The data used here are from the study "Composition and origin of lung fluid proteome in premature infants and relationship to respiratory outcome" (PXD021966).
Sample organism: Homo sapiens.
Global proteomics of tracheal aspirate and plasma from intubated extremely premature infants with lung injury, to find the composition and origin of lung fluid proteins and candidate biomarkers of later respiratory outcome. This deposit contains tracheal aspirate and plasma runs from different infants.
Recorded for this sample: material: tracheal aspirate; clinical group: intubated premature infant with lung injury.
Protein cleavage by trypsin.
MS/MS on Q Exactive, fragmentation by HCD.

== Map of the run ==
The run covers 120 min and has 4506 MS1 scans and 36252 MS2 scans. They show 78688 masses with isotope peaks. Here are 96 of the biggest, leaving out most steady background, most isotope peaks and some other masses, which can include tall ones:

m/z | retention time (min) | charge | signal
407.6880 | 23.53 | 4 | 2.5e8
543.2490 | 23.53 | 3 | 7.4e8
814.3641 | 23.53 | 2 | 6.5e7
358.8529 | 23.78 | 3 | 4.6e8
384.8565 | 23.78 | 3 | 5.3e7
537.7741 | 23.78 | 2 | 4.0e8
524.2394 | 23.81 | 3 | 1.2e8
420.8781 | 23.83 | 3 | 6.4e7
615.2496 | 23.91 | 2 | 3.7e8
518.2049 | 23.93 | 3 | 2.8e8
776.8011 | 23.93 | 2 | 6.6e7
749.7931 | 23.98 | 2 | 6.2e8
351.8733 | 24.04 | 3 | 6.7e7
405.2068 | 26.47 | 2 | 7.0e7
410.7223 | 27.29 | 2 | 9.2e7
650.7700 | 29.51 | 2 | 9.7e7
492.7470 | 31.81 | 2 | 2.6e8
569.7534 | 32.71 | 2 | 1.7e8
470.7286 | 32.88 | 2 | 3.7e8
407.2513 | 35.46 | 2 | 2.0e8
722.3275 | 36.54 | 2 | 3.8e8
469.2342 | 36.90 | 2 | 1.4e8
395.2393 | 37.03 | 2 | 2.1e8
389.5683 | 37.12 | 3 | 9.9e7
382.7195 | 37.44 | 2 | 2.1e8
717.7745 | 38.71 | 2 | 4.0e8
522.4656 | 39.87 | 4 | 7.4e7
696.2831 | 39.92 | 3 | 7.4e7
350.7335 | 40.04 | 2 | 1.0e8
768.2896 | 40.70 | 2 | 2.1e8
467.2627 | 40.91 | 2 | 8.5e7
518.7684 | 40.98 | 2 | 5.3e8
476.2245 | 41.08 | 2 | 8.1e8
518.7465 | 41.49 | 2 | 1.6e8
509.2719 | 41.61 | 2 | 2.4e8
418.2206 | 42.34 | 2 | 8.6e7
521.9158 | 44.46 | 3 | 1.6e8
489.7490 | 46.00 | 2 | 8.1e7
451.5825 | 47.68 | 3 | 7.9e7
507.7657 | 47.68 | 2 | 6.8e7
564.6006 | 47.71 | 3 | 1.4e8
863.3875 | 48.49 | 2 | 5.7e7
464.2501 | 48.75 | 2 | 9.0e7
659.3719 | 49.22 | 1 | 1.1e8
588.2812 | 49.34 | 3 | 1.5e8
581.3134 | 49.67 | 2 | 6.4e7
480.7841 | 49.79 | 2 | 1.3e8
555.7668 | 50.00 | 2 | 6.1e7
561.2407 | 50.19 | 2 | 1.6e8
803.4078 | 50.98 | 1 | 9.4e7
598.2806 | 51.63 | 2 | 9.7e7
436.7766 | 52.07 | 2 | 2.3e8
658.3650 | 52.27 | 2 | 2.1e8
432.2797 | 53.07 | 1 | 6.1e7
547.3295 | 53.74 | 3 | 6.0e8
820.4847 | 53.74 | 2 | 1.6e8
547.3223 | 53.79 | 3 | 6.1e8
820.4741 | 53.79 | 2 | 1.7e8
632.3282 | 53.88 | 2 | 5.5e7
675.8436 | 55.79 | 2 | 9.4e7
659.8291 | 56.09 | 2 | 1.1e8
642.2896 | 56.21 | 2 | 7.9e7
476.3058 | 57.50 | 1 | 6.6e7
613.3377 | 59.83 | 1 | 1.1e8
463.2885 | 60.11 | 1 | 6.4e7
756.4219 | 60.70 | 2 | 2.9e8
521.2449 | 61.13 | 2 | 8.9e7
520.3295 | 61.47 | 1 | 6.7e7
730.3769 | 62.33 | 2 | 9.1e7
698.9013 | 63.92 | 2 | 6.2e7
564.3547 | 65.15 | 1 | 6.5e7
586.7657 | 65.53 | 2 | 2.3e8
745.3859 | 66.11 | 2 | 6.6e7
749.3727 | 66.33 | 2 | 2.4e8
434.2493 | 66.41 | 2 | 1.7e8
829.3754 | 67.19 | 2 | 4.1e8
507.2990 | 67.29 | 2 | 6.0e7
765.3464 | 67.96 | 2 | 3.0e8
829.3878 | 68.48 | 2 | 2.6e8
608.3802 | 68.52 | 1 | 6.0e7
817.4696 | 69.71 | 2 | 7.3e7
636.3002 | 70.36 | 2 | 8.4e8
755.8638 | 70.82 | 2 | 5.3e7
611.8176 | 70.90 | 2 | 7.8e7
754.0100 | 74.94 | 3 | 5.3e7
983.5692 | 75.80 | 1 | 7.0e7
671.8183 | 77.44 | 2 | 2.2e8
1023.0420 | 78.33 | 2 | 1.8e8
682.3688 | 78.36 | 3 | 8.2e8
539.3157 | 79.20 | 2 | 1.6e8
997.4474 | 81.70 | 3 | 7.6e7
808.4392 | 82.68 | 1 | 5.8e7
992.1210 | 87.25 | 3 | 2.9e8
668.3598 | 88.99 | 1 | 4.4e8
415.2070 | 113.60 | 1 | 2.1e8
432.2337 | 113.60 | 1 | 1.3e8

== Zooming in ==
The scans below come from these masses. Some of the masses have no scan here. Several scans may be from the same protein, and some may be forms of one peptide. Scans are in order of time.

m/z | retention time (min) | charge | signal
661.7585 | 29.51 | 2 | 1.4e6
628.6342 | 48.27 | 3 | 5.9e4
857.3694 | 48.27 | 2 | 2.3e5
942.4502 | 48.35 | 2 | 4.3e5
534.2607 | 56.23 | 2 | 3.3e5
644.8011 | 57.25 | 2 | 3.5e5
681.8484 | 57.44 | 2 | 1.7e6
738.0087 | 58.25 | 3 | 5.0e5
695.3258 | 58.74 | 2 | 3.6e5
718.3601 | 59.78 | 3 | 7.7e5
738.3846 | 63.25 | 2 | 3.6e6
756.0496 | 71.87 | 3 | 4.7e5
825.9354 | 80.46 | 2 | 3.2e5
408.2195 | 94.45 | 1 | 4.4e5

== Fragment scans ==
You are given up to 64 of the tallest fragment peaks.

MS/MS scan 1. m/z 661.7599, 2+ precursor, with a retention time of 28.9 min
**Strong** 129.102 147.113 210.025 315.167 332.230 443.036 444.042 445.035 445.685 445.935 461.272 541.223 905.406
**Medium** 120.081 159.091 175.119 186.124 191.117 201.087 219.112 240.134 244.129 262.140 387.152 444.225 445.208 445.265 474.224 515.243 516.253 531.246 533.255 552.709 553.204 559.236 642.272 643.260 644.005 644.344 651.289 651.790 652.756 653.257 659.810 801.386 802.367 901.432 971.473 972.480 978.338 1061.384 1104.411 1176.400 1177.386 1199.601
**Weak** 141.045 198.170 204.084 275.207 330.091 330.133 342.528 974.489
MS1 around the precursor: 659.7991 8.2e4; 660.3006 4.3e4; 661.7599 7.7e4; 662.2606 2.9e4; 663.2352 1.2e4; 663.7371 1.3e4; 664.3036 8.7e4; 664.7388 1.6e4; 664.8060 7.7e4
Proposed peptide: EAEDKEDDEDK (prob. 30%)
From: Calreticulin (CALR, P27797), if the peptide is right
Interpreted peaks: 129.102 -> y1-H2O, 147.113 -> y1, 552.709 -> y9-H2O++, 653.257 -> parent-NH3++, 244.129 -> y2-H2O, 262.140 -> y2, 1061.384 -> b9, 1176.400 -> b10, 201.087 -> b2, 553.204 -> y9-NH3++, 652.756 -> parent-H2O++, 330.133 -> b3

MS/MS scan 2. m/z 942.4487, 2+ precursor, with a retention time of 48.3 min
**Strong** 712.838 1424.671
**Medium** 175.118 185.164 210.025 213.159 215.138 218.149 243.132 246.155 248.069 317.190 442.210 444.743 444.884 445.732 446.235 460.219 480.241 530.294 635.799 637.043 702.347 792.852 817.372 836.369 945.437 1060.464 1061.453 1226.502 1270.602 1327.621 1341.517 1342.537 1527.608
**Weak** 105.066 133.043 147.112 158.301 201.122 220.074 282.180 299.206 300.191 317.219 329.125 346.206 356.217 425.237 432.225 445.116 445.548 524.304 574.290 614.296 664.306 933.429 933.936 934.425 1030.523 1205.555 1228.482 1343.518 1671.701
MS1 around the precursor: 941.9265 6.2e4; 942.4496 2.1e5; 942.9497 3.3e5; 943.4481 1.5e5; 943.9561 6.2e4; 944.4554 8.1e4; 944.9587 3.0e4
Proposed peptide: LVSC[Carbamidomethyl]PGPLDQDQQEAAR (prob. 99%)
From: Mesothelin (MSLN, Q13421)
Interpreted peaks: 712.838 -> y13++, 1424.671 -> y13, 792.852 -> y14++, 213.159 -> b2, 1060.464 -> y9, 1270.602 -> y11, 446.235 -> y4, 185.164 -> a2, 248.069 -> SC[Carbamidomethyl] internal, 945.437 -> y8, 1327.621 -> y12, 817.372 -> y7, 480.241 -> PGPLD internal, 836.369 -> y15++, 246.155 -> y2, 460.219 -> b4, 442.210 -> b4-H2O, 635.799 -> y11++, 317.190 -> y3, 702.347 -> y6, 175.118 -> y1, 220.074 -> SC[Carbamidomethyl]-CO internal, 133.043 -> Imm-C(cam), 1671.701 -> y15, 933.936 -> parent-NH3++, 664.306 -> y12++, 300.191 -> b3, 574.290 -> y5, 432.225 -> a4, 282.180 -> b3-H2O, 614.296 -> b6, 933.429 -> parent-H2O++

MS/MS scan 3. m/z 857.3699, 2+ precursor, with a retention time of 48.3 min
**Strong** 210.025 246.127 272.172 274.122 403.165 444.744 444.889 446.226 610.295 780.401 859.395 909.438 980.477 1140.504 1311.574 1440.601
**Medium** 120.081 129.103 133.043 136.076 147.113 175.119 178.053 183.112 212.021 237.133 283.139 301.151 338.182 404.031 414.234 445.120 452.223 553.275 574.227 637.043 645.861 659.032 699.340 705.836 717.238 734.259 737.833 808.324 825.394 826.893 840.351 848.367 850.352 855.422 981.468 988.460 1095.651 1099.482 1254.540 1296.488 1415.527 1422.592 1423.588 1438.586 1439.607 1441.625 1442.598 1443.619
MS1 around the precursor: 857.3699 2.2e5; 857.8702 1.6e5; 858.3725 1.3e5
Proposed peptide: C[Carbamidomethyl]LEGNC[Carbamidomethyl]AEGLGTNYR (prob. 99%)
From: Prothrombin (F2, P00734)
Interpreted peaks: 246.127 -> a2, 780.401 -> y7, 610.295 -> y5, 274.122 -> b2, 1311.574 -> y12, 980.477 -> y9, 1440.601 -> y13, 909.438 -> y8, 1140.504 -> y10, 446.226 -> y8-H2O++, 403.165 -> b3, 848.367 -> parent-H2O++, 175.119 -> y1, 338.182 -> y2, 1254.540 -> y11, 574.227 -> b5, 452.223 -> y3, 1423.588 -> y13-NH3, 136.076 -> Imm-Y, 734.259 -> b6, 133.043 -> a1, 553.275 -> y4, 717.238 -> b6-NH3, 1422.592 -> y13-H2O

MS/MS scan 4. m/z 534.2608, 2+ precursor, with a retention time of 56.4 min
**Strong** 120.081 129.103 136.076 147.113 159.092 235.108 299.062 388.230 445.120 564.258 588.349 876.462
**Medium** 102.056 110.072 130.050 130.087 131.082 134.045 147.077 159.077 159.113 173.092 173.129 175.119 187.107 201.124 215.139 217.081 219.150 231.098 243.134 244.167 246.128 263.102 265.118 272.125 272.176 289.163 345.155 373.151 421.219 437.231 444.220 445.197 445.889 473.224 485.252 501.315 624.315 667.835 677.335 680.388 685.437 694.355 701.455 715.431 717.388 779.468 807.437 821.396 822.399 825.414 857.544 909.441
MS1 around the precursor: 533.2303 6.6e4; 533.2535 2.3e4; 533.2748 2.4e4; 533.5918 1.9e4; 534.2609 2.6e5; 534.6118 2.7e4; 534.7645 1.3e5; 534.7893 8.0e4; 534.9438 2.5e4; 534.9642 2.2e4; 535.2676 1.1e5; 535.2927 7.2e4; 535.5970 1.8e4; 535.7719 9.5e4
Proposed peptide: GTWIHPEID (prob. 55%)
From: Calreticulin (CALR, P27797), if the peptide is right
Interpreted peaks: 159.092 -> Imm-W, 110.072 -> Imm-H, 134.045 -> y1, 102.056 -> Imm-E, 159.077 -> b2, 345.155 -> b3, 473.224 -> y4, 909.441 -> y7, 131.082 -> a2, 822.399 -> b7 isotope, 821.396 -> b7

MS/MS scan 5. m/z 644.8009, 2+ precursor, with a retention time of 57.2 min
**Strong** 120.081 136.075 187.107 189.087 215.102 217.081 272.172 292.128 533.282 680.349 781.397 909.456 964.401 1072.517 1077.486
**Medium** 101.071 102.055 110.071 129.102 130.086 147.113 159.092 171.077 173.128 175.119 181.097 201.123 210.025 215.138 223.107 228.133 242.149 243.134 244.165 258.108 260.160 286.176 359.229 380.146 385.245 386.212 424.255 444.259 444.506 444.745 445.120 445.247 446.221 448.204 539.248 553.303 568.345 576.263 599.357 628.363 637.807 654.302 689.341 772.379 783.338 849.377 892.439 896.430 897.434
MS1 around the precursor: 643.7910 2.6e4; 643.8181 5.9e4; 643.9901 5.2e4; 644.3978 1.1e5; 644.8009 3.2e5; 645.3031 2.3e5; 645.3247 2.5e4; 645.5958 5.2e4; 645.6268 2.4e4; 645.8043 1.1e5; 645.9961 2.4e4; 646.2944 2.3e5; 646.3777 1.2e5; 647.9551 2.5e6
Proposed peptide: SEYQTFFNPR (prob. 99%)
From: Prothrombin (F2, P00734)
Interpreted peaks: 136.075 -> Imm-Y, 781.397 -> y6, 217.081 -> b2, 680.349 -> y5, 189.087 -> a2, 120.081 -> Imm-F, 909.456 -> y7, 533.282 -> y4, 272.172 -> y2, 1072.517 -> y8, 175.119 -> y1, 386.212 -> y3, 102.055 -> Imm-E, 101.071 -> Imm-Q, 380.146 -> b3

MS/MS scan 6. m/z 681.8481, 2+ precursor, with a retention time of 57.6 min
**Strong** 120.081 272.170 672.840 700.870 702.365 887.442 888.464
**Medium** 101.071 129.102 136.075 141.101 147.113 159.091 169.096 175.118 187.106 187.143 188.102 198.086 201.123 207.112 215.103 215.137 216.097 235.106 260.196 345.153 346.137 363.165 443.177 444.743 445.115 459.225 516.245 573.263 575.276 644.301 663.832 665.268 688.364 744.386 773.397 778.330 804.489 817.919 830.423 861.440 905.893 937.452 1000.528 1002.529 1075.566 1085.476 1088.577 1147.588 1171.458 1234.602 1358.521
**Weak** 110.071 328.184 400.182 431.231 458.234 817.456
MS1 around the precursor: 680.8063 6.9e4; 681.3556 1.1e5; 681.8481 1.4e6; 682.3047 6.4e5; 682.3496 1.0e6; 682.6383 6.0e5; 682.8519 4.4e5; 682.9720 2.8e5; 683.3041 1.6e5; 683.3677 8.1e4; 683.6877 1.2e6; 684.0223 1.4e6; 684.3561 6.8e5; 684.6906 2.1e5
Proposed peptide: QSFLGGAPTEDLK (prob. 99%)
From: Mesothelin (MSLN, Q13421)
Interpreted peaks: 887.442 -> y9, 120.081 -> Imm-F, 672.840 -> parent-H2O++, 702.365 -> y6, 830.423 -> y8, 216.097 -> b2, 363.165 -> b3, 1000.528 -> y10, 1147.588 -> y11, 345.153 -> b3-H2O, 260.196 -> y2, 207.112 -> SF-CO internal, 147.113 -> y1, 235.106 -> SF internal, 1085.476 -> b11-H2O, 443.177 -> PTED internal, 198.086 -> b2-H2O, 129.102 -> y1-H2O, 773.397 -> y7, 516.245 -> b5-NH3, 169.096 -> AP internal, 573.263 -> b6-NH3, 346.137 -> b3-NH3, 101.071 -> a1, 459.225 -> b4-NH3, 644.301 -> b7-NH3, 141.101 -> AP-CO internal, 188.102 -> a2, 458.234 -> b4-H2O

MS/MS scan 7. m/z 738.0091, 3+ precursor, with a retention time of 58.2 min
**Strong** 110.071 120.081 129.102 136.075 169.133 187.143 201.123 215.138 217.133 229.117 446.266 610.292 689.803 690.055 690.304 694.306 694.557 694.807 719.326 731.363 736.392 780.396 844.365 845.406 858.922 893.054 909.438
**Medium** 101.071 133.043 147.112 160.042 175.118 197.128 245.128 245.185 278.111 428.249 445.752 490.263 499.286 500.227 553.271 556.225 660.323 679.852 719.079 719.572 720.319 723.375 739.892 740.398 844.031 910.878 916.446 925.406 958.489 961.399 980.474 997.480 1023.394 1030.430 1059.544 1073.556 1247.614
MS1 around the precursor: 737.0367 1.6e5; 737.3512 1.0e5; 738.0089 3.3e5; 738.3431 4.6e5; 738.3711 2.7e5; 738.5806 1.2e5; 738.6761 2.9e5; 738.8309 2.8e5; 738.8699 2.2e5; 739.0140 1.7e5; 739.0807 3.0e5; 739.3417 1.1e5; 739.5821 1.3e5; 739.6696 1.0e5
Relative to scan 3, this peptide measures about 498.28 Da heavier. Recurring here: that scan's y1, y4, y5, y7, y8 and y9.
Proposed peptide: DKLAAC[Carbamidomethyl]LEGNC[Carbamidomethyl]AEGLGTNYR (prob. 90%)
From: Prothrombin (F2, P00734)
Interpreted peaks: 610.292 -> y5, 780.396 -> y7, 909.438 -> y8, 136.075 -> Imm-Y, 980.474 -> y9, 133.043 -> Imm-C(cam), 553.271 -> y4, 499.286 -> b5, 723.375 -> y6, 428.249 -> b4, 175.118 -> y1

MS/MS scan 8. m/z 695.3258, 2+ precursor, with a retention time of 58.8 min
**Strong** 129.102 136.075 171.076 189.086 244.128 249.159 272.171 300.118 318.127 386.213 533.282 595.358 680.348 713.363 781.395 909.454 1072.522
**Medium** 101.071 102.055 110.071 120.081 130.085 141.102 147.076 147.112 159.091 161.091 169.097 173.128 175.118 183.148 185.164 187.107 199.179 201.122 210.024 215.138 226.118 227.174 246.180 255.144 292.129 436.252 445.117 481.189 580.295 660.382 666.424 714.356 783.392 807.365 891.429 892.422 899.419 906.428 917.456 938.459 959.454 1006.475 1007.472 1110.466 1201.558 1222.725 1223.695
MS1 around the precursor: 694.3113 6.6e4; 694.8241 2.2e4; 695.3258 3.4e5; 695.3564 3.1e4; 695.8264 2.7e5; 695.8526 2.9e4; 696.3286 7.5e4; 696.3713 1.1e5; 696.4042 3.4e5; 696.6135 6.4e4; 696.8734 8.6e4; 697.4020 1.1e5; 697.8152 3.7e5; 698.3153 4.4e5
Against scan 5, this peptide measures about 101.05 Da heavier. Shared peaks include scan 5's y1, y2, y3, y4, y5, y6, y7 and y8. Moved by the same mass: that scan's b2 to 318.127 (b3 here), b3 to 481.189 (b4 here).
Proposed peptide: TSEYQTFFNPR (prob. 99%)
From: Prothrombin (F2, P00734)
Interpreted peaks: 781.395 -> y6, 136.075 -> Imm-Y, 909.454 -> y7, 1072.522 -> y8, 680.348 -> y5, 272.171 -> y2, 300.118 -> b3-H2O, 533.282 -> y4, 171.076 -> b2-H2O, 318.127 -> b3, 189.086 -> b2, 386.213 -> y3, 120.081 -> Imm-F, 1201.558 -> y9, 102.055 -> Imm-E, 255.144 -> y2-NH3, 101.071 -> Imm-Q, 175.118 -> y1, 292.129 -> YQ internal, 161.091 -> a2, 892.422 -> y7-NH3, 481.189 -> b4

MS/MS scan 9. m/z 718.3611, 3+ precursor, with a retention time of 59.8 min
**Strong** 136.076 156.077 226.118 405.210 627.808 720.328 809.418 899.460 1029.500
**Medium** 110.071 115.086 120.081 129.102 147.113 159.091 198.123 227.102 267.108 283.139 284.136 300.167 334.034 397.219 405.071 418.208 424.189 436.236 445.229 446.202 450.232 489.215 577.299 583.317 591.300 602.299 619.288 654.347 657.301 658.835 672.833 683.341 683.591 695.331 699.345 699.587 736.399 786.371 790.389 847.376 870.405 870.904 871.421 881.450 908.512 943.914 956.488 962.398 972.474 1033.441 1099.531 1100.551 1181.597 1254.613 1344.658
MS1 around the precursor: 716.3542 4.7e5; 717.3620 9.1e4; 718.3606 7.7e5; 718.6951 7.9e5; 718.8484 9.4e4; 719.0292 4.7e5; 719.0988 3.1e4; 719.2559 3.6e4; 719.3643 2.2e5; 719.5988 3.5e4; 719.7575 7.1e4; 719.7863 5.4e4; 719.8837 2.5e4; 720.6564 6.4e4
Proposed peptide: HKLDELYPQGYPESVIQH (prob. 99%)
From: Mesothelin (MSLN, Q13421)
Interpreted peaks: 809.418 -> y7, 899.460 -> b7, 627.808 -> y11++, 136.076 -> Imm-Y, 226.118 -> PQ internal, 405.210 -> y7++, 1029.500 -> y9, 156.077 -> y1, 672.833 -> b11++, 881.450 -> b7-H2O, 110.071 -> Imm-H, 446.202 -> YPQG internal, 1254.613 -> y11, 736.399 -> b6, 591.300 -> b10++, 283.139 -> PQG internal, 397.219 -> y3, 1344.658 -> b11, 284.136 -> y2, 654.347 -> PESVIQ internal, 972.474 -> y8, 267.108 -> y2-NH3, 583.317 -> y5, 695.331 -> y6-NH3, 1181.597 -> b10, 450.232 -> b7++, 198.123 -> PQ-CO internal, 227.102 -> PE internal

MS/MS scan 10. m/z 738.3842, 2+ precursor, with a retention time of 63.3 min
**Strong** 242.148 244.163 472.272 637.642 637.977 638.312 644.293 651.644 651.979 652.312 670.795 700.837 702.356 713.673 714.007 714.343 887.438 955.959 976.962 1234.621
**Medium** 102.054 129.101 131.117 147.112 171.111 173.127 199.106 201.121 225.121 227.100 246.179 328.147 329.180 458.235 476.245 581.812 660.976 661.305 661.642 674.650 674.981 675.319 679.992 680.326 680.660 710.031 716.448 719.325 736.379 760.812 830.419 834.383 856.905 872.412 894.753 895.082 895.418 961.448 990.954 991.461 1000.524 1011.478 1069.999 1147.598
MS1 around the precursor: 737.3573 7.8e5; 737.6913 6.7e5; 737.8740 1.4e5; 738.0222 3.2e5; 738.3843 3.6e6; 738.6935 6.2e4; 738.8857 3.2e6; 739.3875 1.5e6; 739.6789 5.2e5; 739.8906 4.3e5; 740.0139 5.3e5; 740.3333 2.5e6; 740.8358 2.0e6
Against scan 6, this peptide measures about 113.07 Da heavier. The peaks in common include that scan's y1, y6, y8, y9, y10 and y11. Shifted by that mass: that scan's b3 to 476.245 (b4 here).
Proposed peptide: IQSFLGGAPTEDLK (prob. 99%)
From: Mesothelin (MSLN, Q13421)
Interpreted peaks: 887.438 -> y9, 1234.621 -> y12, 242.148 -> b2, 702.356 -> y6, 1000.524 -> y10, 147.112 -> y1, 830.419 -> y8, 1147.598 -> y11, 225.121 -> b2-NH3, 329.180 -> b3, 458.235 -> b4-H2O, 129.101 -> y1-H2O, 476.245 -> b4, 102.054 -> Imm-E

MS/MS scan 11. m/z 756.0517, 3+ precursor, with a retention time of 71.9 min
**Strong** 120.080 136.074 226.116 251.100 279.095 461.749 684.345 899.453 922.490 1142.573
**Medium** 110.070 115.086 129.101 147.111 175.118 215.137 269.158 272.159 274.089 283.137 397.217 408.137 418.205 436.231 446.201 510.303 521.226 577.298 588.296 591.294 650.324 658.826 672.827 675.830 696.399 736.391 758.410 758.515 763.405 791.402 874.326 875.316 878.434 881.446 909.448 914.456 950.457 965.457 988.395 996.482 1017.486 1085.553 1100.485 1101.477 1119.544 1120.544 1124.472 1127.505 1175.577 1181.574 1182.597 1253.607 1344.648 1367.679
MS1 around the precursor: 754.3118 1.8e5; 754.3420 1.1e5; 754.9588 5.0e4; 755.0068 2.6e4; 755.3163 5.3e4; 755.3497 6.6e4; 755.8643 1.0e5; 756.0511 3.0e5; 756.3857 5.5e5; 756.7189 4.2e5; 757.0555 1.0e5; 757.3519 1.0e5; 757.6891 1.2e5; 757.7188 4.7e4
Compared with scan 9, the neutral mass is about 113.07 Da heavier. Recurring here: scan 9's b6, b7, b10, b10++, b11 and b11++. Moved by the same mass, divided by the ion's charge: that scan's y2 to 397.217 (y3 here), y3 to 510.303 (y4 here), y5 to 696.399 (y6 here), y7 to 922.490 (y8 here), y7++ to 461.749 (y8++ here).
Proposed peptide: HKLDELYPQGYPESVIQHL (prob. 99%)
From: Mesothelin (MSLN, Q13421)
Interpreted peaks: 922.490 -> y8, 899.453 -> b7, 136.074 -> Imm-Y, 684.345 -> y12++, 461.749 -> y8++, 226.116 -> PQ internal, 1142.573 -> y10, 591.294 -> b10++, 110.070 -> Imm-H, 672.827 -> b11++, 736.391 -> b6, 269.158 -> y2, 446.201 -> YPQG internal, 696.399 -> y6, 1344.648 -> b11, 1181.574 -> b10, 283.137 -> PQG internal, 510.303 -> y4, 1367.679 -> y12, 675.830 -> y12-NH3++, 1085.553 -> y9, 881.446 -> b7-H2O, 1253.607 -> y11-NH3, 397.217 -> y3, 878.434 -> y15-NH3++

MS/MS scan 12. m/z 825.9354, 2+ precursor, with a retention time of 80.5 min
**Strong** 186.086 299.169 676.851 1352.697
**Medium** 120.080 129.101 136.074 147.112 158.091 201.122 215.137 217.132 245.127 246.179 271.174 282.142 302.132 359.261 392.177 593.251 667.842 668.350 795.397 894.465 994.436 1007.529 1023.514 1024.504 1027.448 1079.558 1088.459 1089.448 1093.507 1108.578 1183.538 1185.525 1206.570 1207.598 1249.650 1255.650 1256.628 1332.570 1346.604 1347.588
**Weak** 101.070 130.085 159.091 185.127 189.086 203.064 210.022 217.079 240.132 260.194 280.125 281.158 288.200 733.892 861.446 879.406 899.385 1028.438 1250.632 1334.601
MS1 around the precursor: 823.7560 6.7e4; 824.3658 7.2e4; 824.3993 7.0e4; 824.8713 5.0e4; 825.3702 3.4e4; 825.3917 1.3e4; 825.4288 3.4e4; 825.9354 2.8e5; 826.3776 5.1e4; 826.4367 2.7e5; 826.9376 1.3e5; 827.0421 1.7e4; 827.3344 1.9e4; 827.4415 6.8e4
Proposed peptide: NAIPFTYEQLDVLK (prob. 99%)
From: Mesothelin (MSLN, Q13421)
Interpreted peaks: 1352.697 -> y11, 299.169 -> b3, 186.086 -> b2, 676.851 -> y11++, 120.080 -> Imm-F, 136.074 -> Imm-Y, 158.091 -> a2, 217.132 -> PF-CO internal, 1108.578 -> y9, 147.112 -> y1, 245.127 -> PF internal, 282.142 -> b3-NH3, 668.350 -> y11-H2O++ isotope, 129.101 -> y1-H2O, 1007.529 -> y8, 1255.650 -> y10, 667.842 -> y11-H2O++, 359.261 -> y3, 271.174 -> a3, 281.158 -> b3-H2O, 260.194 -> y2, 101.070 -> Imm-Q, 130.085 -> y1-NH3, 185.127 -> AI internal

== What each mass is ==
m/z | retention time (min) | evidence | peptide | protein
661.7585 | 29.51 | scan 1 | EAEDKEDDEDK (only a guess) | CALR, if the peptide is right
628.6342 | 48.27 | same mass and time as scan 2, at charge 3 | LVSC[Carbamidomethyl]PGPLDQDQQEAAR | MSLN
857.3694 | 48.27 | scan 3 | C[Carbamidomethyl]LEGNC[Carbamidomethyl]AEGLGTNYR | F2
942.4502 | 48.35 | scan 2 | LVSC[Carbamidomethyl]PGPLDQDQQEAAR | MSLN
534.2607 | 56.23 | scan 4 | GTWIHPEID (uncertain) | CALR, if the peptide is right
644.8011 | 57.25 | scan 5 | SEYQTFFNPR | F2
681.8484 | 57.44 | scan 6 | QSFLGGAPTEDLK | MSLN
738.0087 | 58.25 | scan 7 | DKLAAC[Carbamidomethyl]LEGNC[Carbamidomethyl]AEGLGTNYR | F2
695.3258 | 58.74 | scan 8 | TSEYQTFFNPR | F2
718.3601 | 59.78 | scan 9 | HKLDELYPQGYPESVIQH | MSLN
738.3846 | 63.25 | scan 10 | IQSFLGGAPTEDLK | MSLN
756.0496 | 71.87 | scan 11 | HKLDELYPQGYPESVIQHL | MSLN
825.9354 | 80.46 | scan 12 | NAIPFTYEQLDVLK | MSLN
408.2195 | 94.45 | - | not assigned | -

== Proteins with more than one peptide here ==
- Scans 2, 6, 9, 10, 11 and 12: 6 peptides of Mesothelin (MSLN, Q13421). These scans cover residues 208-224, 340-372 and 504-517 of its 630 residues.
- Scans 3, 5, 7 and 8: 4 peptides of Prothrombin (F2, P00734). These scans cover residues 98-117 and 317-327 of its 622 residues.